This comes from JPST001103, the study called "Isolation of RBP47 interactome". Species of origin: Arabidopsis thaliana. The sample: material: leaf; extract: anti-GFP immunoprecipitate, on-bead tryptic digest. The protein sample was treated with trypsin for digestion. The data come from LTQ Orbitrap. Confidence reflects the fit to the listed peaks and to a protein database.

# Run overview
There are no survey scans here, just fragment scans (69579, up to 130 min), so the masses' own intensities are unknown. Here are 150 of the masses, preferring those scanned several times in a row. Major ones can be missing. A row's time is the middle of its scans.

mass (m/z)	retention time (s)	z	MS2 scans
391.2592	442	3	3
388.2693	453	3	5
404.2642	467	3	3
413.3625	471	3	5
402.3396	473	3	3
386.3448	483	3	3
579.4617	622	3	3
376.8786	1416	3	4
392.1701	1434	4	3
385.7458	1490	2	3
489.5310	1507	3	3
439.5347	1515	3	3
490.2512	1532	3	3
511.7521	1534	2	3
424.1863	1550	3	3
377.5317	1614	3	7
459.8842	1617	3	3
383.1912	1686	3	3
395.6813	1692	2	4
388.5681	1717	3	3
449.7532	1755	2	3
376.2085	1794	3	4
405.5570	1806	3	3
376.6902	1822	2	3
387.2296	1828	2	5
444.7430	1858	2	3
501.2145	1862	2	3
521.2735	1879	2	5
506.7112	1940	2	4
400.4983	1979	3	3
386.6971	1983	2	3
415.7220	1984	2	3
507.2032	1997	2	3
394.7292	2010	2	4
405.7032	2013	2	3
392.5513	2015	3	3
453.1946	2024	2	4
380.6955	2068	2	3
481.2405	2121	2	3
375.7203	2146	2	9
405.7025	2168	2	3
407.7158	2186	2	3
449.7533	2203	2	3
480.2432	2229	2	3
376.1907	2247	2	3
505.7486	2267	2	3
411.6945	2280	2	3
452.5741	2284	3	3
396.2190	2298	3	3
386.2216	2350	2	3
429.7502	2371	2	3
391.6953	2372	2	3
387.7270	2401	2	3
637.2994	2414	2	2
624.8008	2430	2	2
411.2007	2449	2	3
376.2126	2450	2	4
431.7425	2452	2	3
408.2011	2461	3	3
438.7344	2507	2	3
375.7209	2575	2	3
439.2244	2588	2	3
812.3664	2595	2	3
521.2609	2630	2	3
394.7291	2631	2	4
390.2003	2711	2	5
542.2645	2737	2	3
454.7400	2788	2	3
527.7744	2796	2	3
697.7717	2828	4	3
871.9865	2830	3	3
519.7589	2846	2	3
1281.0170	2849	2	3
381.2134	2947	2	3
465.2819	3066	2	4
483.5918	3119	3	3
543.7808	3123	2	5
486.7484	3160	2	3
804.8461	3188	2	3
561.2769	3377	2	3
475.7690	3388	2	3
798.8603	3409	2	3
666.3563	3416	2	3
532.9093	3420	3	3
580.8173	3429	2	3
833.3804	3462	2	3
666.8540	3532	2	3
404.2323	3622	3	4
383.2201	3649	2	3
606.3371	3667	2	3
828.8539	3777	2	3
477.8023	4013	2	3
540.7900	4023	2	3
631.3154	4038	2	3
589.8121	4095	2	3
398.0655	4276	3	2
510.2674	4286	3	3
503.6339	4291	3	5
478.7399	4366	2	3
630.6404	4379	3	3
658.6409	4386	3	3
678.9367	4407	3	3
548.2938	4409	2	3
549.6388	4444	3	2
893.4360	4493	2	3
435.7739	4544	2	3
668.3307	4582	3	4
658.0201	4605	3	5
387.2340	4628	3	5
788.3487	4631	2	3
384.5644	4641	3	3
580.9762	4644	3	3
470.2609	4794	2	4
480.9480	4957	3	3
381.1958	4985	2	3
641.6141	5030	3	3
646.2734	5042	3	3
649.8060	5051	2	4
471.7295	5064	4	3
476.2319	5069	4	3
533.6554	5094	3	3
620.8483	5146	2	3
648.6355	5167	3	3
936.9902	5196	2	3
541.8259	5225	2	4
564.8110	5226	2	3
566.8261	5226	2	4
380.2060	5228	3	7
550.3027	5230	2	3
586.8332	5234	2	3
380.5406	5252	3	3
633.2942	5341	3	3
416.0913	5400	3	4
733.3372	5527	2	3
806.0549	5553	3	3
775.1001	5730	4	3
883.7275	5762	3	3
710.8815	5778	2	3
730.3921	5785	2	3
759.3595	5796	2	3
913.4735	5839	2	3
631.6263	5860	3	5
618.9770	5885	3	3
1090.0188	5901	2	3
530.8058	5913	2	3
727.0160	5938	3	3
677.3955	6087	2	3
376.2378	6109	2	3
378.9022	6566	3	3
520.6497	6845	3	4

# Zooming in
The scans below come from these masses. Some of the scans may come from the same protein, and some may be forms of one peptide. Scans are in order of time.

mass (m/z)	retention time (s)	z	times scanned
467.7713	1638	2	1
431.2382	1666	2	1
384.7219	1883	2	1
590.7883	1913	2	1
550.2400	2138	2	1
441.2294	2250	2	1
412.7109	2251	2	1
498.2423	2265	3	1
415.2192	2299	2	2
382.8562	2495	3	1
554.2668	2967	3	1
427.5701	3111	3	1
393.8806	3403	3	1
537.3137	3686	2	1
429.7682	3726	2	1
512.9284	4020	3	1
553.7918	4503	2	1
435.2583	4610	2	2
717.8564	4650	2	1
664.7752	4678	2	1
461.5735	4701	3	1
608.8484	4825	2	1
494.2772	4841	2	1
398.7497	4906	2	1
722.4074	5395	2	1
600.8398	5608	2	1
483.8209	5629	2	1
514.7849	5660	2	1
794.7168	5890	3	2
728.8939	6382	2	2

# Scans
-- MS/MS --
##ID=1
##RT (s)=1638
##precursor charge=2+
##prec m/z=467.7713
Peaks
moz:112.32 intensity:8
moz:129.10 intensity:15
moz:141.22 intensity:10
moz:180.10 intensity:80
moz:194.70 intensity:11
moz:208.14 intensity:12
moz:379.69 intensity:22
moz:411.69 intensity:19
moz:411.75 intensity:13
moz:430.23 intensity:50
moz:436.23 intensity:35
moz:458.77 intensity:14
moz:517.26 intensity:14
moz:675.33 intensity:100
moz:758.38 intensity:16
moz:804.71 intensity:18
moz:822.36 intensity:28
Peak identities: none
Proposed sequence: not identified

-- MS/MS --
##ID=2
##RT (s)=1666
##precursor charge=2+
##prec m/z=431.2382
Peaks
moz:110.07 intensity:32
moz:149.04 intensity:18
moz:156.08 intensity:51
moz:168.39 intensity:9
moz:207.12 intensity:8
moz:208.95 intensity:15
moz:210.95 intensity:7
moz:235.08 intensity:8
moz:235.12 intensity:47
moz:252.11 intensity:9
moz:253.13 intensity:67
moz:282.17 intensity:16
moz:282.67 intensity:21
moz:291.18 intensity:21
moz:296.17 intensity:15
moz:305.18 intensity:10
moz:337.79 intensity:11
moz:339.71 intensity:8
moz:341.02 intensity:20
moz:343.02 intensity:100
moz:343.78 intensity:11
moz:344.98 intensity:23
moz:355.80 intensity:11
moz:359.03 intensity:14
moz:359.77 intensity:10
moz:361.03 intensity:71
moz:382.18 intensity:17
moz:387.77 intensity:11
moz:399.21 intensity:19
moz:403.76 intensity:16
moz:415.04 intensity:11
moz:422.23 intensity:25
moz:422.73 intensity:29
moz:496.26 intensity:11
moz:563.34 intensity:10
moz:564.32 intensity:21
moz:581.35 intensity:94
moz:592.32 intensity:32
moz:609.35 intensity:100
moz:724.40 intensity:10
Peak identities: 156.08 y1 +H; 253.13 y2 +P; 399.21 b3 +QNR; 496.26 b4 +P; 609.35 b5 +I; 305.18 b5++; 235.12 y2-H2O; 382.18 b3-NH3; 592.32 b5-NH3; 296.17 b5-H2O++; 581.35 a5; 422.23 precursor-H2O++; 422.73 precursor-NH3++; 110.07 immonium H
Proposed sequence: QNRPIPH
Reliability: fairly high
From: Large ribosomal subunit protein eL39z/eL39x (RPL39A, P51424)

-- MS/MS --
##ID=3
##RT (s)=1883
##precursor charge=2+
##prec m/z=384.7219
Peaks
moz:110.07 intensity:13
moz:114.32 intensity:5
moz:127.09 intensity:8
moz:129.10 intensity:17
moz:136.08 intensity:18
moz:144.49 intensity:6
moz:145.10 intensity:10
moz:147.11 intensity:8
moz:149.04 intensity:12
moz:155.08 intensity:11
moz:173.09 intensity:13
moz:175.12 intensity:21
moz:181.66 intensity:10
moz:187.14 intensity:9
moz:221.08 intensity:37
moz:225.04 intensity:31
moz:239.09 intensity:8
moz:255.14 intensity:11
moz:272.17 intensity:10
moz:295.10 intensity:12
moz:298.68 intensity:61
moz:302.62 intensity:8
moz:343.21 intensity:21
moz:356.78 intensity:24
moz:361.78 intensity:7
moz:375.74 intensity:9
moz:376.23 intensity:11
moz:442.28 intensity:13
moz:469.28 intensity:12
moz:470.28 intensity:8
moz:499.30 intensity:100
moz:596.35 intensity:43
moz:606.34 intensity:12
Peak identities: 175.12 y1 +R; 272.17 y2 +P; 343.21 y3 +A; 442.28 y4 +V; 499.30 y5 +G; 596.35 y6 +P; 298.68 y6++; 173.09 b2 +AT; 255.14 y2-NH3; 155.08 b2-H2O; 145.10 a2
Proposed sequence: ATPGVAPR
Reliability: high
From: Protein transport protein SEC31 homolog B (SEC31B, Q8L611)

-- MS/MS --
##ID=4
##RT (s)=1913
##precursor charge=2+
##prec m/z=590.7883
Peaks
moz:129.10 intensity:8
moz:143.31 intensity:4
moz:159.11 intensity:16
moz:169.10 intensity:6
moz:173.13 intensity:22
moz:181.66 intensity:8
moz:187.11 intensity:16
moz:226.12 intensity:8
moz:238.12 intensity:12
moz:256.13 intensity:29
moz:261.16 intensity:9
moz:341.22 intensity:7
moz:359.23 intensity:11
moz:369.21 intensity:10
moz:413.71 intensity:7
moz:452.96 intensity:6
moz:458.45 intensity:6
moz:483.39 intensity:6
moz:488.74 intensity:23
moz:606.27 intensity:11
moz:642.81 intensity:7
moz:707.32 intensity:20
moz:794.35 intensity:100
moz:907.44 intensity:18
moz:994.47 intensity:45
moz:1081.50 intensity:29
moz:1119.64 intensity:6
Peak identities: 261.16 y2 +NK; 606.27 y5 +TDE; 707.32 y6 +T; 794.35 y7 +S; 907.44 y8 +I; 994.47 y9 +S; 1081.50 y10 +S; 187.11 b2 +VS; 129.10 y1-H2O; 488.74 y9-H2O++; 169.10 b2-H2O; 256.13 b3-H2O; 369.21 b4-H2O; 159.11 a2
Proposed sequence: VSSISTTDENK
Reliability: high
From: Protein RDM16 (RDM16, Q9C7E7)

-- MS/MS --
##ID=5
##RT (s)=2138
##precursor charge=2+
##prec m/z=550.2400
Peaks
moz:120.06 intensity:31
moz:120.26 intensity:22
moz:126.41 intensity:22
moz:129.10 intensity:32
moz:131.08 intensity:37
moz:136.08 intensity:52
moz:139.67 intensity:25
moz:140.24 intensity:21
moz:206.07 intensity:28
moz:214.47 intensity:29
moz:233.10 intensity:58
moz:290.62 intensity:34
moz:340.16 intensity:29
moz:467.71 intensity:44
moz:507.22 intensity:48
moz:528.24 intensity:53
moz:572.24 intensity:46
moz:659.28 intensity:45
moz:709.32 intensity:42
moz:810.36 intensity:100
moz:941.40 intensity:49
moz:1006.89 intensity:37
Peak identities: 120.06 y1 +T; 507.22 y4 +HSY; 709.32 y6 +TT; 810.36 y7 +T; 941.40 y8 +M; 131.08 a2; 233.10 int TM; 136.08 immonium Y
Proposed sequence: GTMTTTHSYT
Reliability: high
From: Glyceraldehyde-3-phosphate dehydrogenase GAPA1, chloroplastic (GAPA1, P25856) (or a close relative)

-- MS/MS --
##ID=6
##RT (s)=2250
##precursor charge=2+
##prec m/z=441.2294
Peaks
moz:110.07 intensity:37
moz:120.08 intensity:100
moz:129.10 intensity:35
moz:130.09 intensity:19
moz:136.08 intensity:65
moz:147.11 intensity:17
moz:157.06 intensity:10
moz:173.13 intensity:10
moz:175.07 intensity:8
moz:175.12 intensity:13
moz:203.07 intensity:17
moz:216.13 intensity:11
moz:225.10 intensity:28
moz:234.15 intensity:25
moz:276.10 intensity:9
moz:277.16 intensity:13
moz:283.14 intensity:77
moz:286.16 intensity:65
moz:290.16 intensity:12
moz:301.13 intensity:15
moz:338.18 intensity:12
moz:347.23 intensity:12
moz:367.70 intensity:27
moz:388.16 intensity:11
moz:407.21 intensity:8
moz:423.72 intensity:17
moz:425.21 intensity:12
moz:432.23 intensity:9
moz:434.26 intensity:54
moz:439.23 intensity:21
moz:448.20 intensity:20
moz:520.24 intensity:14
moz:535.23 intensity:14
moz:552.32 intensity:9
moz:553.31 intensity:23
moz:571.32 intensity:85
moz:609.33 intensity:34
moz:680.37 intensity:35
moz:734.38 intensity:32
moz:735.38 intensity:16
Peak identities: 147.11 y1 +K; 234.15 y2 +S; 347.23 y3 +L; 434.26 y4 +S; 571.32 y5 +H; 286.16 y5++; 734.38 y6 +Y; 367.70 y6++; 448.20 b3 +FYH; 535.23 b4 +S; 129.10 y1-H2O; 130.09 y1-NH3; 216.13 y2-H2O; 553.31 y5-H2O; 277.16 y5-H2O++; 283.14 a2; 225.10 int HS; 301.13 int YH; 388.16 int YHS; 110.07 immonium H; 120.08 immonium F; 136.08 immonium Y
Proposed sequence: FYHSLSK
Reliability: high
From: Endoplasmin homolog (HSP90-7, Q9STX5)
Likely interfering peptide: SDAGITYR, 2+, precursor 441.72. Ions: 175.12 y1; 203.07 b2; 338.18 y2; 439.23 y3; 552.32 y4; 609.33 y5; 680.37 y6

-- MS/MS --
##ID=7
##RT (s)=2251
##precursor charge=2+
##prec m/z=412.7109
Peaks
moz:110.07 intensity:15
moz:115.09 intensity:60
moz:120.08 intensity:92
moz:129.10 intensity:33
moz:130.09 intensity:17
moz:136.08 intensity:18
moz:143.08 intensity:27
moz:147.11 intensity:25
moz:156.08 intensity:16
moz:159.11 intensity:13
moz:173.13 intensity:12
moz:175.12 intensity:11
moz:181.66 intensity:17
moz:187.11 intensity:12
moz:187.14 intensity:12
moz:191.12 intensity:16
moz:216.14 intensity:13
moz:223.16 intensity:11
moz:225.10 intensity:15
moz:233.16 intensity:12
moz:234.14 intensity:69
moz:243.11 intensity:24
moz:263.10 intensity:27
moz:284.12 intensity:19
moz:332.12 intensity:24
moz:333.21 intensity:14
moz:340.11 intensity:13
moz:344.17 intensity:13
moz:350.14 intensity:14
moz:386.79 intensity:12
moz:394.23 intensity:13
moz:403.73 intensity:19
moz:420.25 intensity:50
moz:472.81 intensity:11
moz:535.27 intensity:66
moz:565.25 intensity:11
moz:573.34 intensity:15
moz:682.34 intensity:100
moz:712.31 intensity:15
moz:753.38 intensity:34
Peak identities: 147.11 y1 +K; 234.14 y2 +S; 333.21 y3 +V; 420.25 y4 +S; 535.27 y5 +D; 682.34 y6 +F; 753.38 y7 +A; 143.08 b2 +AA; 129.10 y1-H2O; 130.09 y1-NH3; 216.14 y2-H2O; 115.09 a2; 159.11 int SV-CO; 187.11 int SV; 263.10 int FD; 120.08 immonium F
Proposed sequence: AAFDSVSK
Reliability: high
From: Auxin transport protein BIG (BIG, Q9SRU2)

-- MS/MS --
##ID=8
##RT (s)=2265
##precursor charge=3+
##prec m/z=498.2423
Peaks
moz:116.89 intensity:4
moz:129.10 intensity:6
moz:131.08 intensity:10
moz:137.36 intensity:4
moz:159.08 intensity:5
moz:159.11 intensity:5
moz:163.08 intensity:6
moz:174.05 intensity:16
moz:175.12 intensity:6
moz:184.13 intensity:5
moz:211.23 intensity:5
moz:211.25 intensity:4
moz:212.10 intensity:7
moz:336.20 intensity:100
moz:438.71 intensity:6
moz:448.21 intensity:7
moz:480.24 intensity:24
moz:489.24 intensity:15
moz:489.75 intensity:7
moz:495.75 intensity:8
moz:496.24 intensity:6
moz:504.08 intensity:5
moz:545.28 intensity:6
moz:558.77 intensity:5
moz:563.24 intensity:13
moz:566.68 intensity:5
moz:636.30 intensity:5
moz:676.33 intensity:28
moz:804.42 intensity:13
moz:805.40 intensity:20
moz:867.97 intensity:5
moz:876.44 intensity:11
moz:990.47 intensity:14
Peak identities: 175.12 y1 +R; 805.40 y7; 876.44 y8 +A; 438.71 y8++; 990.47 y9 +N; 495.75 y9++; 545.28 y10++ +V; 159.08 b2 +AS; 212.10 b3-H2O; 131.08 a2
Proposed sequence: ASASSVNASGSHYVR
Reliability: fairly high
From: RING/FYVE/PHD zinc finger superfamily protein (At1g50620, Q9C6P8)

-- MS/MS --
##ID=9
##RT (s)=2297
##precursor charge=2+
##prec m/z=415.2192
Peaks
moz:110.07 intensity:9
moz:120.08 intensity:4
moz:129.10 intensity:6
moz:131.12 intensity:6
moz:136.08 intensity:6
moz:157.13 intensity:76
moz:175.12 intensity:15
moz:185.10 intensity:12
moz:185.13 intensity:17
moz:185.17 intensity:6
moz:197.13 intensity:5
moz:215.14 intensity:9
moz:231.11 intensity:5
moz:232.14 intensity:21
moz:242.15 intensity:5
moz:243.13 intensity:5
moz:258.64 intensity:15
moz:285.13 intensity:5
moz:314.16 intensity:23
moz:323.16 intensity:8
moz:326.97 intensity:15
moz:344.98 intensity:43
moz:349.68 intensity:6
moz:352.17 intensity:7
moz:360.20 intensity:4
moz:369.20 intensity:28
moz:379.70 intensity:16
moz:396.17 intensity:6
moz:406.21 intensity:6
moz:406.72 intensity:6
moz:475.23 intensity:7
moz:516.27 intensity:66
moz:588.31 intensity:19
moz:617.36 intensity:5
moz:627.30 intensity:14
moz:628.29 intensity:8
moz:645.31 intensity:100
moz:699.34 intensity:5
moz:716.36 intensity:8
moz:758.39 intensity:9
Peak identities: 175.12 y1 +R; 232.14 y2 +G; 369.20 y3 +H; 516.27 y4 +F; 258.64 y4++; 645.31 y5 +E; 323.16 y5++; 758.39 y6 +L; 379.70 y6++; 185.13 b2 +AL; 352.17 y3-NH3; 627.30 y5-H2O; 314.16 y5-H2O++; 157.13 a2; 406.21 precursor-H2O++; 215.14 int LE-CO; 243.13 int LE; 285.13 int FH; 110.07 immonium H; 120.08 immonium F
Proposed sequence: ALEFHGR
Reliability: high
From: Nucleolin 1 (NUCL1, Q9FVQ1)

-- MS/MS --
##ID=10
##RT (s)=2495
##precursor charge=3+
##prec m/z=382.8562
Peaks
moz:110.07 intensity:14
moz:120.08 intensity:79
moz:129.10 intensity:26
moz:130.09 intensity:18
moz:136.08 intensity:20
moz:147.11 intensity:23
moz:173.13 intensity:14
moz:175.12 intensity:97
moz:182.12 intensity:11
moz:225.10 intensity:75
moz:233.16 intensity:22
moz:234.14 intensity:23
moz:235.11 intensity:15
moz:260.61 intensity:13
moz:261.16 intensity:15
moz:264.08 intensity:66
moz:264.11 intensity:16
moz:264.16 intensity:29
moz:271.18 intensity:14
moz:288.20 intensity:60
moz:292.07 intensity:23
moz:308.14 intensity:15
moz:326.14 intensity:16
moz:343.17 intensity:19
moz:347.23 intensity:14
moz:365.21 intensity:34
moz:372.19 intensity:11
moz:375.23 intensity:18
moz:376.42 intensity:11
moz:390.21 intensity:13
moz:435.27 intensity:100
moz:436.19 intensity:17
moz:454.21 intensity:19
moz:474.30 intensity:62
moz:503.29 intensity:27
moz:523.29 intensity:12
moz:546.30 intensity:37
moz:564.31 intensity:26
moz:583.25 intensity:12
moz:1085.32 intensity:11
Peak identities: 175.12 y1 +R; 288.20 y2 +I; 435.27 y3 +F; 564.31 y4 +E; 225.10 b2 +SH; 326.14 b3 +T; 454.21 b4 +Q; 583.25 b5 +E; 271.18 y2-NH3; 546.30 y4-H2O; 308.14 b3-H2O; 436.19 b4-H2O; 233.16 int FI-CO; 261.16 int FI; 110.07 immonium H; 120.08 immonium F
Proposed sequence: SHTQEEFIR
Reliability: high
From: Auxin transport protein BIG (BIG, Q9SRU2)

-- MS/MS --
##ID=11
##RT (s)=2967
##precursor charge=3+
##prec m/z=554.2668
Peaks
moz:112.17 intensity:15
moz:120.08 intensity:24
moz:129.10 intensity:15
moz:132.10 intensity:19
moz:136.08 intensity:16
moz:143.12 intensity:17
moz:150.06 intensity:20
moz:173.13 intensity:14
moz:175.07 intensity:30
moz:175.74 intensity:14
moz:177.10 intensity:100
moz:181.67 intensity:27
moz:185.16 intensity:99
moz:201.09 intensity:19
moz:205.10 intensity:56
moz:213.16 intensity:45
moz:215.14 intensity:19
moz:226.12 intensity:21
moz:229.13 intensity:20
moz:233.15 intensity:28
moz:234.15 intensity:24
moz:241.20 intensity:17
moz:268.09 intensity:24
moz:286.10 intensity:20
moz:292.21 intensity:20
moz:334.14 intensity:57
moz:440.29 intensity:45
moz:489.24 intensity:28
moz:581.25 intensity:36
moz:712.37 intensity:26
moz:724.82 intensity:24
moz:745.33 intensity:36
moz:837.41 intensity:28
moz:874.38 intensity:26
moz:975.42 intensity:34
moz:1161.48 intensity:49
Peak identities: 745.33 y6; 874.38 y7 +E; 975.42 y8 +T; 1161.48 y10 +GE; 581.25 y10++; 724.82 y13++ +SSI; 213.16 b2 +IV; 129.10 y1-H2O; 185.16 a2
Proposed sequence: IVSSIGETEMDSQHK
Reliability: fairly high
From: Auxin transport protein BIG (BIG, Q9SRU2)

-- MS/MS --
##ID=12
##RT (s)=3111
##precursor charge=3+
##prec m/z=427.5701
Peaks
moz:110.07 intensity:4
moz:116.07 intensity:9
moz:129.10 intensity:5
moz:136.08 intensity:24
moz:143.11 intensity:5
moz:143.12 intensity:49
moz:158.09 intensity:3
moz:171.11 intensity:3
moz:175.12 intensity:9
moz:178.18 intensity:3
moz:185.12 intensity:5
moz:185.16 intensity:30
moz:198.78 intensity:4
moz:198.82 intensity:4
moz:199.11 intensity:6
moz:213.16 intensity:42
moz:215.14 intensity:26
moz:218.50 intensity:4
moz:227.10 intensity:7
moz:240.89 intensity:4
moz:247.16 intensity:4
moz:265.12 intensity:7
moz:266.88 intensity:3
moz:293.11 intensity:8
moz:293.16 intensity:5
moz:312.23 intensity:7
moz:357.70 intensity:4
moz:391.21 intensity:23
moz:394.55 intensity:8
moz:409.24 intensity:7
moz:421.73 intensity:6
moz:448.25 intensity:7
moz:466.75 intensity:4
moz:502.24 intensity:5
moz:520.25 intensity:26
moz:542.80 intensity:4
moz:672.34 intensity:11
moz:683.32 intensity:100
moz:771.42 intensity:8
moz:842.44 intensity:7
Peak identities: 175.12 y1 +R; 448.25 y4 +VSS; 293.16 y5++ +H; 672.34 y6 +S; 771.42 y7 +V; 842.44 y8 +A; 421.73 y8++; 542.80 y10++ +EI; 394.55 y11+++ +P; 158.09 y1-NH3; 110.07 immonium H
Proposed sequence: VPEIAVSHVSSR
Reliability: fairly high
From: Pumilio homolog 24 (APUM24, Q9LRZ3)

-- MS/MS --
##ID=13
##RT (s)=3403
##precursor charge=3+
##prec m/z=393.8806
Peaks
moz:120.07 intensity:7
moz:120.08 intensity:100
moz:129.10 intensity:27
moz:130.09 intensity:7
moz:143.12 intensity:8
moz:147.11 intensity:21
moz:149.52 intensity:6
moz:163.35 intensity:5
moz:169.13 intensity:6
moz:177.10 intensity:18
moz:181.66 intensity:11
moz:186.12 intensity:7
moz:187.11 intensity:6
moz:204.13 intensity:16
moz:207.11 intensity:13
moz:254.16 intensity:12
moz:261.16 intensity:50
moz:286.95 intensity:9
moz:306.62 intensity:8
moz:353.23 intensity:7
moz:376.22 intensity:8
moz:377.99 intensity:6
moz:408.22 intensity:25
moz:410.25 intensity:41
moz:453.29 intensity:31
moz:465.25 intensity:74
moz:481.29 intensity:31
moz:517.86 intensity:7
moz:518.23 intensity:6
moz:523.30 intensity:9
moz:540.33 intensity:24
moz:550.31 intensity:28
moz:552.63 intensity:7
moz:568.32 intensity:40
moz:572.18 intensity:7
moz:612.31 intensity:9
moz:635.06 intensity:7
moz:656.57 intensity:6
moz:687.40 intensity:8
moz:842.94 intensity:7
Peak identities: 147.11 y1 +K; 204.13 y2 +G; 261.16 y3 +G; 408.22 y4 +F; 465.25 y5 +G; 612.31 y6 +F; 254.16 b2 +RP; 353.23 b3 +V; 410.25 b4 +G; 481.29 b5 +A; 568.32 b6 +S; 129.10 y1-H2O; 130.09 y1-NH3; 186.12 y2-H2O; 187.11 y2-NH3; 550.31 b6-H2O; 453.29 a5; 540.33 a6; 120.08 immonium F
Proposed sequence: RPVGASFGFGGK
Reliability: high
From: Protein transport protein SEC31 homolog B (SEC31B, Q8L611)

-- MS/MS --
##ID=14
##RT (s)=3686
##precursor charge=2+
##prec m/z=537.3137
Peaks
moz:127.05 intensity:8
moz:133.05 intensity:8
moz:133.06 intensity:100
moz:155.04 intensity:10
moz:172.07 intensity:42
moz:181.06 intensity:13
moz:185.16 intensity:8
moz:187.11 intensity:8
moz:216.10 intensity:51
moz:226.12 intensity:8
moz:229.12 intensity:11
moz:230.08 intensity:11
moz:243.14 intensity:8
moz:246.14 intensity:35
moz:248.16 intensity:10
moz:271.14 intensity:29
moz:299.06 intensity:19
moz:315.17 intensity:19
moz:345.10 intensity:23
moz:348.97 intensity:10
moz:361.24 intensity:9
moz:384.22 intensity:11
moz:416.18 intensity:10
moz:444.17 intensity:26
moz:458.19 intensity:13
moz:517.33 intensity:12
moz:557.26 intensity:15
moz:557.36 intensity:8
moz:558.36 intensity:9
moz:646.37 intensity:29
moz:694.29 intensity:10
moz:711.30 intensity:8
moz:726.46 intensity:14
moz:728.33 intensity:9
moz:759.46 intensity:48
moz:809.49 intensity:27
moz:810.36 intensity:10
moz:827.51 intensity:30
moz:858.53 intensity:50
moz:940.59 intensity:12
Peak identities: 248.16 y2 +TK; 361.24 y3 +I; 517.33 y5 +GV; 646.37 y6 +E; 759.46 y7 +L; 858.53 y8 +V; 216.10 b2 +SQ; 315.17 b3 +V
Proposed sequence: SQVLEGVITK
Reliability: high
From: Auxin transport protein BIG (BIG, Q9SRU2)

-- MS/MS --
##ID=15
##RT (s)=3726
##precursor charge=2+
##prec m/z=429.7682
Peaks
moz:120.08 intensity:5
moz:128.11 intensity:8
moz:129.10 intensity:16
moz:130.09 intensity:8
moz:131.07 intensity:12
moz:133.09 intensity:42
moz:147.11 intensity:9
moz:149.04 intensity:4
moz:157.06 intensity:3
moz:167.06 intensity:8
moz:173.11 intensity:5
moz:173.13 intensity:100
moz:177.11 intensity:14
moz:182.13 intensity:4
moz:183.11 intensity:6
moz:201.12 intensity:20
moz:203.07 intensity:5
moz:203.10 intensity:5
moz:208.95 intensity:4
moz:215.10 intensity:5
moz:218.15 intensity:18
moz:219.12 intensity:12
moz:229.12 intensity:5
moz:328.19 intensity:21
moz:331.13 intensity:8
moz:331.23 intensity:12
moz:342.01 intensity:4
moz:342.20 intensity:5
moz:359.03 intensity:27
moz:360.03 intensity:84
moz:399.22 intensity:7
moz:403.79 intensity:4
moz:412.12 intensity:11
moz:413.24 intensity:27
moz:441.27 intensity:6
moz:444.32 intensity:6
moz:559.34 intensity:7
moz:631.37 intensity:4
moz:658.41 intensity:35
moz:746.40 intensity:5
Peak identities: 147.11 y1 +K; 218.15 y2 +A; 331.23 y3 +I; 444.32 y4 +I; 559.34 y5 +D; 658.41 y6 +V; 201.12 b2 +TV; 129.10 y1-H2O; 130.09 y1-NH3; 183.11 b2-H2O; 173.13 a2; 328.19 int VDI; 342.20 int DII; 413.24 int DIIA; 441.27 int VDII
Proposed sequence: TVVDIIAK
Reliability: high
From: Pumilio homolog 24 (APUM24, Q9LRZ3)

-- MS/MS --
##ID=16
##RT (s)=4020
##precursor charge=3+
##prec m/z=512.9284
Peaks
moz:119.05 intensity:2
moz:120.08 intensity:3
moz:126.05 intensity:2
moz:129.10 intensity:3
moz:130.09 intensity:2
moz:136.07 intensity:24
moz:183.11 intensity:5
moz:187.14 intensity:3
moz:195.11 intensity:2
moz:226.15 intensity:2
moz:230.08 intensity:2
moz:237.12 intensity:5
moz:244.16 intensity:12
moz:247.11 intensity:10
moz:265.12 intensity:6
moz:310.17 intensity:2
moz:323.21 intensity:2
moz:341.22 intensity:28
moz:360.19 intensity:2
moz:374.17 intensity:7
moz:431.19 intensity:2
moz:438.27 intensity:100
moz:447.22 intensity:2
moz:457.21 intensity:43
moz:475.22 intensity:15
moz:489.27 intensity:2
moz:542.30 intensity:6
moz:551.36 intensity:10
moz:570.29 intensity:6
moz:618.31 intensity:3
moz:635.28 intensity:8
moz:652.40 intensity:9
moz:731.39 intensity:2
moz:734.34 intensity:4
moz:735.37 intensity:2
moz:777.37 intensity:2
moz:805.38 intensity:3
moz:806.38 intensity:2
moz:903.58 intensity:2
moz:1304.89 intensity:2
Peak identities: 489.27 y4; 618.31 y5 +E; 731.39 y6 +I; 635.28 b5; 734.34 b6 +V; 805.38 b7 +A; 129.10 y1-H2O; 130.09 y1-NH3; 120.08 immonium F
Proposed sequence: SRFEDVAIEVENK at M+1
Reliability: fairly high
From: Protein RDM16 (RDM16, Q9C7E7)

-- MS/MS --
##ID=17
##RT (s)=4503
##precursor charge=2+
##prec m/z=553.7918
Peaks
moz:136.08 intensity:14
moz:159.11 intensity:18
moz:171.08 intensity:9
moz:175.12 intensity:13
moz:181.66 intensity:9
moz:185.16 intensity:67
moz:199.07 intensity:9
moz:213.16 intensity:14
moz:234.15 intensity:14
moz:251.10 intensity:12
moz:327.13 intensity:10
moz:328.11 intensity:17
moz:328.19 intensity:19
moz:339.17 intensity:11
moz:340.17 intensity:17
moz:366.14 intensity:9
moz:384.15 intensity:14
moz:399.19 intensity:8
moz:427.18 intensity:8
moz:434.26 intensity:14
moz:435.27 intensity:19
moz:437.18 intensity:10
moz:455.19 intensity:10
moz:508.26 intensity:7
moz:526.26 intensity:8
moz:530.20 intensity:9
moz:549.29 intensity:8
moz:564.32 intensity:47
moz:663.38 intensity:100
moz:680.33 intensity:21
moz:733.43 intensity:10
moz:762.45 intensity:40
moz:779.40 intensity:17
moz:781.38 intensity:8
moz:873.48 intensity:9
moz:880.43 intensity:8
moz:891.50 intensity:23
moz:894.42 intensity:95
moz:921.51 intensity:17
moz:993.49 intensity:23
Peak identities: 234.15 y2 +SK; 434.26 y4 +SL; 680.33 y6 +MD; 779.40 y7 +V; 894.42 y8 +D; 993.49 y9 +V; 213.16 b2 +IV; 328.19 b3 +D; 185.16 a2
Proposed sequence: IVDVMDSLSK
Reliability: high
From: Auxin transport protein BIG (BIG, Q9SRU2)
Likely interfering peptide: ESEVVEFIR, 2+, precursor 554.29. Ions: 175.12 y1; 435.27 y3; 564.32 y4; 663.38 y5; 762.45 y6; 891.50 y7

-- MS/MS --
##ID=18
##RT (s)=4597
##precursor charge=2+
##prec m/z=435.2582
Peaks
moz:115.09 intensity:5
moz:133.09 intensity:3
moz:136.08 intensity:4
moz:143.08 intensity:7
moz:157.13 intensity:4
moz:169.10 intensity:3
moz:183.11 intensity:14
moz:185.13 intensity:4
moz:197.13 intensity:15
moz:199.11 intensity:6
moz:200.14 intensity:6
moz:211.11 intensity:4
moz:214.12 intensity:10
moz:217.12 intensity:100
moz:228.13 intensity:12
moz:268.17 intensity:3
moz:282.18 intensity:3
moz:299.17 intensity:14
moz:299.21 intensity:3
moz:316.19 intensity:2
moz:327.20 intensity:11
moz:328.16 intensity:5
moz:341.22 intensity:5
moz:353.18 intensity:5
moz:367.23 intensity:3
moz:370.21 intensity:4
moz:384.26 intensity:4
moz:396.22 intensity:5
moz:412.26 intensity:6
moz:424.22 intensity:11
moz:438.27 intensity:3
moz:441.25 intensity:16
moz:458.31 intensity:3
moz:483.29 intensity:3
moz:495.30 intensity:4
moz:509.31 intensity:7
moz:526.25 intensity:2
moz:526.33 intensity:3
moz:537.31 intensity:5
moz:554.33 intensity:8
Peak identities: 217.12 y2 +PT; 316.19 y3 +V; 143.08 b2 +AA; 214.12 b3 +A; 327.20 b4 +L; 441.25 b5 +N; 554.33 b6 +I; 199.11 y2-H2O; 424.22 b5-NH3; 537.31 b6-NH3; 115.09 a2; 299.21 a4; 157.13 int AL-CO; 185.13 int AL; 197.13 int VP; 200.14 int LN-CO; 228.13 int LN; 299.17 int ALN; 341.22 int LNI; 370.21 int AALN; 412.26 int ALNI
Proposed sequence: AAALNIVPT
Reliability: high
From: Glyceraldehyde-3-phosphate dehydrogenase GAPA1, chloroplastic (GAPA1, P25856) (or a close relative)

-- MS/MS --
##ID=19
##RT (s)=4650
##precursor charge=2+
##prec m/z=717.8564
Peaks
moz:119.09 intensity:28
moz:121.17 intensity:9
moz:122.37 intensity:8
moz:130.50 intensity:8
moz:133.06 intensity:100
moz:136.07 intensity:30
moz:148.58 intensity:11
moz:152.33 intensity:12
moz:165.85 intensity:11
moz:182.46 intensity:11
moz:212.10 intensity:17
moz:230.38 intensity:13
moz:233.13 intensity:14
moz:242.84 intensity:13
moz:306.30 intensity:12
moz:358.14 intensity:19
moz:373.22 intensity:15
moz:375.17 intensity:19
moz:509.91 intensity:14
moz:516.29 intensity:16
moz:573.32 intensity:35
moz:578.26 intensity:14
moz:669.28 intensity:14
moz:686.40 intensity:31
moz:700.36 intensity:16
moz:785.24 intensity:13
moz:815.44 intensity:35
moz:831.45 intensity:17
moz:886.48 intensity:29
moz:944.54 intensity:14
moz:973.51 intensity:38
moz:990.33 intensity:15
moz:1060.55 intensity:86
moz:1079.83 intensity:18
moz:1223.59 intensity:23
Peak identities: 516.29 y4; 573.32 y5 +G; 686.40 y6 +I; 815.44 y7 +E; 886.48 y8 +A; 973.51 y9 +S; 1060.55 y10 +S; 212.10 b2 +NP; 375.17 b3 +Y; 358.14 b3-NH3; 136.07 immonium Y
Proposed sequence: NPYSSAEIGPLMR
Reliability: high
From: Auxin transport protein BIG (BIG, Q9SRU2)

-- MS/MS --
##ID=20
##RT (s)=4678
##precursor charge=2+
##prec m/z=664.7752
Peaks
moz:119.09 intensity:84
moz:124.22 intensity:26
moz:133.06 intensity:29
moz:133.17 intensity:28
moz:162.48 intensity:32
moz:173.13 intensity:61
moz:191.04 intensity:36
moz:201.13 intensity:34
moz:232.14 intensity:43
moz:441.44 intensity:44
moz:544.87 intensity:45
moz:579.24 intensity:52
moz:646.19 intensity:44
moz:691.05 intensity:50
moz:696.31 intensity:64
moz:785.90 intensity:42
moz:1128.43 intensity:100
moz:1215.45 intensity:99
Peak identities: none
Proposed sequence: unassigned

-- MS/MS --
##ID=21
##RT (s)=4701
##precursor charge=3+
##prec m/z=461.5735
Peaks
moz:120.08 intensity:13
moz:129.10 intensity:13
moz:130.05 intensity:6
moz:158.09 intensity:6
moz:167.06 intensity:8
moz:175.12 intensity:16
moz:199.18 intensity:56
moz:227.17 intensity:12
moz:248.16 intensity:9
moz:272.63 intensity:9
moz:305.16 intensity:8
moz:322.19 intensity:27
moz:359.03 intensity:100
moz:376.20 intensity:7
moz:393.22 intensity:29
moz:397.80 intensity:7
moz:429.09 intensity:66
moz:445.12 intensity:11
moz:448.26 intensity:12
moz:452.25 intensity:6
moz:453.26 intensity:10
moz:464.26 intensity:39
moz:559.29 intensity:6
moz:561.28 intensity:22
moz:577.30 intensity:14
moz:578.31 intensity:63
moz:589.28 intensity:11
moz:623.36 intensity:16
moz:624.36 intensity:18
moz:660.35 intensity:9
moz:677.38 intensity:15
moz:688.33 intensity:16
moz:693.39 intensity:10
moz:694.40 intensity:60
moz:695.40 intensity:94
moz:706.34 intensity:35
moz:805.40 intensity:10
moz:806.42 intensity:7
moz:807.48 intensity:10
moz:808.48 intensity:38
Peak identities: 175.12 y1 +R; 322.19 y2 +F; 393.22 y3 +A; 464.26 y4 +A; 578.31 y5 +N; 677.38 y6 +V; 806.42 y7 +E; 448.26 b4; 577.30 b5 +E; 706.34 b6 +E; 805.40 b7 +V; 158.09 y1-NH3; 305.16 y2-NH3; 376.20 y3-NH3; 561.28 y5-NH3; 660.35 y6-NH3; 559.29 b5-H2O; 688.33 b6-H2O; 120.08 immonium F
Proposed sequence: KTFAEEVNAAFR
Reliability: high
From: Glyceraldehyde-3-phosphate dehydrogenase GAPA1, chloroplastic (GAPA1, P25856) (or a close relative)

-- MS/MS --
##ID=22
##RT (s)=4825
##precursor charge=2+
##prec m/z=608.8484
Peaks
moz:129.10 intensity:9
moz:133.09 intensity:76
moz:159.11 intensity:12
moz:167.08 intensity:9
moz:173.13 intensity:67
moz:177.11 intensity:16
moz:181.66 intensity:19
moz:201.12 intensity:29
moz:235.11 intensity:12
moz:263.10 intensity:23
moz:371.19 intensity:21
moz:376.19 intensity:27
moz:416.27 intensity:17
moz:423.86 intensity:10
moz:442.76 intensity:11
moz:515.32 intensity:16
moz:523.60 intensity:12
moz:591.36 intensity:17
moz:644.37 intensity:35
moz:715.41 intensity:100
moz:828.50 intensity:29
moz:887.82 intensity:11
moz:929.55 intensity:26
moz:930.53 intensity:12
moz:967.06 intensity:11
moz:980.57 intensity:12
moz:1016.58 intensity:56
Peak identities: 416.27 y4; 515.32 y5 +V; 644.37 y6 +E; 715.41 y7 +A; 828.50 y8 +I; 929.55 y9 +T; 1016.58 y10 +S; 201.12 b2 +SL; 371.19 b4-H2O; 173.13 a2
Proposed sequence: SLSTIAEVAVAR
Reliability: high
From: Auxin transport protein BIG (BIG, Q9SRU2)

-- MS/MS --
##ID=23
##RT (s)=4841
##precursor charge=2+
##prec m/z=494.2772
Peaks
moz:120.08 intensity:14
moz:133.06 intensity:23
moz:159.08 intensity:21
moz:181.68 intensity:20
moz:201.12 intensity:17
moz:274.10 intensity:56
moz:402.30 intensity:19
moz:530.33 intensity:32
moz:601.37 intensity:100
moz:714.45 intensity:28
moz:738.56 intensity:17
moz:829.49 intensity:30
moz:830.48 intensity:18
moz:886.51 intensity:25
Peak identities: 530.33 y4; 601.37 y5 +A; 714.45 y6 +I; 829.49 y7 +D; 886.51 y8 +G; 159.08 b2 +TG; 274.10 b3 +D
Proposed sequence: TGDIAELLR
Reliability: high
From: Auxin transport protein BIG (BIG, Q9SRU2)

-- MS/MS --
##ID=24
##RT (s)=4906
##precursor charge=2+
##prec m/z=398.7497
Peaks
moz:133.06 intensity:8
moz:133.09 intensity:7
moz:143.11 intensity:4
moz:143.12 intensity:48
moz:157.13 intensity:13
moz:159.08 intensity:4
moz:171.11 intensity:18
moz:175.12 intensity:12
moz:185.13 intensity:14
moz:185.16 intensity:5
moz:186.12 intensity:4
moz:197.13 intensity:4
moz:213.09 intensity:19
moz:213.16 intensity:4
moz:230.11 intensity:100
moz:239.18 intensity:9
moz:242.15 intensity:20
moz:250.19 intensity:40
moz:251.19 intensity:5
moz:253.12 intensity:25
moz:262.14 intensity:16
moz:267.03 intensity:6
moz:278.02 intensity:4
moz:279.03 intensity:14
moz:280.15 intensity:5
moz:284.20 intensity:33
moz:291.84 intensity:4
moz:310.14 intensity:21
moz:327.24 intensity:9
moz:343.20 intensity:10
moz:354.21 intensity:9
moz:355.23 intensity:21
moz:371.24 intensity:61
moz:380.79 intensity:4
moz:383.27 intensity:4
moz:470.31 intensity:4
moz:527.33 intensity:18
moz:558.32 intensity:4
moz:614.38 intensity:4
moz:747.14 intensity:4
Peak identities: 133.06 y1 +N; 230.11 y2 +P; 343.20 y3 +L; 171.11 b2 +AV; 242.15 b3 +A; 355.23 b4 +L; 213.09 y2-NH3; 143.12 a2; 327.24 a4; 284.20 int VAL; 383.27 int VALV
Proposed sequence: AVALVLPN
Reliability: high
From: Glyceraldehyde-3-phosphate dehydrogenase GAPA1, chloroplastic (GAPA1, P25856) (or a close relative)

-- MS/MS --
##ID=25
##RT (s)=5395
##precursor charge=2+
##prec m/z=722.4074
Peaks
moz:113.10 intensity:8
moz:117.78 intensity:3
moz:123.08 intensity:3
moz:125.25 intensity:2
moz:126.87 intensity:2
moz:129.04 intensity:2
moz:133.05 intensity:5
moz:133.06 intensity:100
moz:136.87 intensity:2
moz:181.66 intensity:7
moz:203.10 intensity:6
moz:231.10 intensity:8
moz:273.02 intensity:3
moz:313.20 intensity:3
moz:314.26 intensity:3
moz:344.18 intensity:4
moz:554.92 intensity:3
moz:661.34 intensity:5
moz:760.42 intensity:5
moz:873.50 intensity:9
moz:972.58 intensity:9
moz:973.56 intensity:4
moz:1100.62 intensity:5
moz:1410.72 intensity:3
Peak identities: 661.34 y6; 760.42 y7 +V; 873.50 y8 +L; 972.58 y9 +V; 1100.62 y10 +Q; 231.10 b2 +TE; 344.18 b3 +L; 203.10 a2
Proposed sequence: TELQVLVNEGTLK
Reliability: high
From: Pumilio homolog 24 (APUM24, Q9LRZ3)

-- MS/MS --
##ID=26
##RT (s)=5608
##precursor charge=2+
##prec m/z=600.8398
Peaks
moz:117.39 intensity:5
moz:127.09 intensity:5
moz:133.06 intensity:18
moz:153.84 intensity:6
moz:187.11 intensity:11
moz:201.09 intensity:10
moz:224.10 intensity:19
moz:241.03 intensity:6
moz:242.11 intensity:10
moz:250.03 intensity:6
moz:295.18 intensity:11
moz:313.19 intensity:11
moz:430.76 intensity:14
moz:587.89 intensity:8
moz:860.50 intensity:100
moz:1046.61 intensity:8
Peak identities: 860.50 y7; 430.76 y7++; 1046.61 y9 +SV; 242.11 b3 +GPS; 224.10 b3-H2O; 127.09 a2; 187.11 int SV; 313.19 int LAQ
Proposed sequence: GPSVPLAQYLR
Reliability: fairly high
From: Auxin transport protein BIG (BIG, Q9SRU2)

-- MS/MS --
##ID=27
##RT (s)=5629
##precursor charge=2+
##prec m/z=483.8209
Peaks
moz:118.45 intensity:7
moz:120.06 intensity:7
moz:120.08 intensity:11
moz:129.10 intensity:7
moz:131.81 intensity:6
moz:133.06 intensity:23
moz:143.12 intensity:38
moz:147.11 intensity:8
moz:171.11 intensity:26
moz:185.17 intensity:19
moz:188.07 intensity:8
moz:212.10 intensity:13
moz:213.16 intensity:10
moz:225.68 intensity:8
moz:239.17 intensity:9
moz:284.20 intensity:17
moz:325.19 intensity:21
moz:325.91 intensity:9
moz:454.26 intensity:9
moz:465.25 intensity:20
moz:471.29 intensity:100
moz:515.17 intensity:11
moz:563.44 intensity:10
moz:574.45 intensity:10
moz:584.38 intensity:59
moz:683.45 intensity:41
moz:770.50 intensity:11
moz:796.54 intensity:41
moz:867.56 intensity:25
Peak identities: 147.11 y1 +K; 471.29 y4 +PNL; 584.38 y5 +L; 683.45 y6 +V; 796.54 y7 +L; 867.56 y8 +A; 171.11 b2 +VA; 284.20 b3 +L; 454.26 y4-NH3; 143.12 a2; 185.17 int LV-CO; 212.10 int PN; 213.16 int LV; 325.19 int LPN
Proposed sequence: VALVLPNLK
Reliability: high
From: Glyceraldehyde-3-phosphate dehydrogenase GAPA1, chloroplastic (GAPA1, P25856) (or a close relative)

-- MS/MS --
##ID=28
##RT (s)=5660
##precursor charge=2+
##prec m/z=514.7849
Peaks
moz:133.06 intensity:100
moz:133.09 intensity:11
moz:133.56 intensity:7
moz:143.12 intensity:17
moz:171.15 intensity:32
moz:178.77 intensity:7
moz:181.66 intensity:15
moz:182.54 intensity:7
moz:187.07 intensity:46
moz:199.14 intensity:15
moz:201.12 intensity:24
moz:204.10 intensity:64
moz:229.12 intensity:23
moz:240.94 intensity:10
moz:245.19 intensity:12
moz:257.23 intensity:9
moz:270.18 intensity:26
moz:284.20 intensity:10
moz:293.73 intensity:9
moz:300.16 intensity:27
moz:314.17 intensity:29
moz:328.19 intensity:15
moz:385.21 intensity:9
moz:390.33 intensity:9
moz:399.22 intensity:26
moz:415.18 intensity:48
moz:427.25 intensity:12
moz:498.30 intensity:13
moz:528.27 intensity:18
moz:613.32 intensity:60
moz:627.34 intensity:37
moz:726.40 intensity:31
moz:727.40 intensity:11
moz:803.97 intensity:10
Peak identities: 133.06 y1 +N; 204.10 y2 +A; 199.14 b2 +VV; 314.17 b3 +D; 427.25 b4 +L; 498.30 b5 +A; 613.32 b6 +D; 726.40 b7 +I; 187.07 y2-NH3; 399.22 y4-NH3; 171.15 a2; 201.12 int DL-CO; 229.12 int DL; 284.20 int IVA; 300.16 int DLA; 328.19 int VDL; 415.18 int DLAD
Proposed sequence: VVDLADIVAN
Reliability: high
From: Glyceraldehyde-3-phosphate dehydrogenase GAPA1, chloroplastic (GAPA1, P25856) (or a close relative)

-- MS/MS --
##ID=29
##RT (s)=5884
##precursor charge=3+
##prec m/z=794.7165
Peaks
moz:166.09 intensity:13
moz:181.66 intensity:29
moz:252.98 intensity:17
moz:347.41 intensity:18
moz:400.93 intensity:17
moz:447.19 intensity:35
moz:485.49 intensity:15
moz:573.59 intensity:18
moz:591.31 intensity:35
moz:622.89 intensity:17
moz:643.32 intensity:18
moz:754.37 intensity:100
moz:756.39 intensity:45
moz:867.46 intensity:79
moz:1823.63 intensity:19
Peak identities: 591.31 y5; 754.37 y6 +Y; 867.46 y7 +L; 447.19 b4; 643.32 b6 +PV; 756.39 b7 +L
Proposed sequence: VM(+15.99)AEPVLAEEDSEVLYSETVR
Reliability: fairly high
From: Protein REDUCED CHLOROPLAST COVERAGE 1 (REC1, F4HS99)

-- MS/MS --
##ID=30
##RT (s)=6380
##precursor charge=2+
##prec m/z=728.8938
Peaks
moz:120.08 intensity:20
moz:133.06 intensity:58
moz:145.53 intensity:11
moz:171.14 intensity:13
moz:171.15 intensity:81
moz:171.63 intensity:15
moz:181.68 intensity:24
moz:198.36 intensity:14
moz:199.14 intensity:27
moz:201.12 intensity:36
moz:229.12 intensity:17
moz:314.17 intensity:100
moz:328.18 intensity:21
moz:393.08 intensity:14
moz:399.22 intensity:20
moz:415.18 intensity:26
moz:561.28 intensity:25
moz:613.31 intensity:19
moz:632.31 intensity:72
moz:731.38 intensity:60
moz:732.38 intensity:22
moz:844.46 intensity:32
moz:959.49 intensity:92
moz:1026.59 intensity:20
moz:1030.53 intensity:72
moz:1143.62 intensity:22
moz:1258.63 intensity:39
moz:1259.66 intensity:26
Relative to scan 28, this peptide measures about 428.22 Da heavier. Recurring here: that scan's b2 and b3. Shifted by that mass: that scan's y1 to 561.28 (y4 here), y2 to 632.31 (y5 here).
Peak identities: 561.28 y4; 632.31 y5 +A; 731.38 y6 +V; 844.46 y7 +I; 959.49 y8 +D; 1030.53 y9 +A; 1143.62 y10 +L; 1258.63 y11 +D; 199.14 b2 +VV; 314.17 b3 +D; 171.15 a2; 201.12 int DL-CO; 229.12 int DL; 328.18 int VDL; 399.22 int VDLA; 415.18 int DLAD
Proposed sequence: VVDLADIVANNWK
Reliability: high
From: Glyceraldehyde-3-phosphate dehydrogenase GAPA1, chloroplastic (GAPA1, P25856) (or a close relative)

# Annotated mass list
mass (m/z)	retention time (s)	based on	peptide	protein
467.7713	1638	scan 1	unassigned	-
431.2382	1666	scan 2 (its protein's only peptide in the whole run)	QNRPIPH	RPL39A (rests on one peptide)
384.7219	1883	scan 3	ATPGVAPR	SEC31B
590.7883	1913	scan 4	VSSISTTDENK	RDM16
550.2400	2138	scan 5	GTMTTTHSYT	GAPA1 (or a close relative)
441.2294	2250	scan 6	FYHSLSK	HSP90-7
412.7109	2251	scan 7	AAFDSVSK	BIG
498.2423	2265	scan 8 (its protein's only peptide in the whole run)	ASASSVNASGSHYVR	RING/FYVE/PHD zinc finger superfamily protein (Q9C6P8) (rests on one peptide)
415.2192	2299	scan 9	ALEFHGR	NUCL1
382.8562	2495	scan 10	SHTQEEFIR	BIG
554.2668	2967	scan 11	IVSSIGETEMDSQHK	BIG
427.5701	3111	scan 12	VPEIAVSHVSSR	APUM24
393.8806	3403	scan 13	RPVGASFGFGGK	SEC31B
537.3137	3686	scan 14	SQVLEGVITK	BIG
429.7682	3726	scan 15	TVVDIIAK	APUM24
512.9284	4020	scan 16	SRFEDVAIEVENK at M+1	RDM16
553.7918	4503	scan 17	IVDVMDSLSK	BIG
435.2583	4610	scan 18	AAALNIVPT	GAPA1 (or a close relative)
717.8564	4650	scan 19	NPYSSAEIGPLMR	BIG
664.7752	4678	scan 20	unassigned	-
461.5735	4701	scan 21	KTFAEEVNAAFR	GAPA1 (or a close relative)
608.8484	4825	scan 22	SLSTIAEVAVAR	BIG
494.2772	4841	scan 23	TGDIAELLR	BIG
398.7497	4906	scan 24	AVALVLPN	GAPA1 (or a close relative)
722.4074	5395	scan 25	TELQVLVNEGTLK	APUM24
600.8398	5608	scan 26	GPSVPLAQYLR	BIG
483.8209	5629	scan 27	VALVLPNLK	GAPA1 (or a close relative)
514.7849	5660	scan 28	VVDLADIVAN	GAPA1 (or a close relative)
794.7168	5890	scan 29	VM(+15.99)AEPVLAEEDSEVLYSETVR	REC1
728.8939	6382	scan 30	VVDLADIVANNWK	GAPA1 (or a close relative)

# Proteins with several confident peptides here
- Scans 3 and 13: 2 peptides of Protein transport protein SEC31 homolog B (SEC31B, Q8L611). These scans cover residues 362-373 and 951-958 of its 1104 residues.
- Scans 4 and 16: 2 peptides of Protein RDM16 (RDM16, Q9C7E7). These scans cover residues 128-140 and 183-193 of its 786 residues.
- Scans 5, 18, 21, 24, 27, 28 and 30: 7 peptides of Glyceraldehyde-3-phosphate dehydrogenase GAPA1, chloroplastic (GAPA1, P25856). These scans cover residues 234-243, 261-269, 276-285, 312-323 and 384-396 of its 396 residues. Each could also come from a close relative.
- Scans 7, 10, 11, 14, 17, 19, 22, 23 and 26: 9 peptides of Auxin transport protein BIG (BIG, Q9SRU2). These scans cover residues 1040-1048, 1249-1268, 3080-3091, 3567-3581, 3615-3622, 4166-4174, 4180-4192 and 4792-4802 of its 5098 residues.
- Scans 12, 15 and 25: 3 peptides of Pumilio homolog 24 (APUM24, Q9LRZ3). These scans cover residues 123-134, 245-252 and 621-633 of its 641 residues.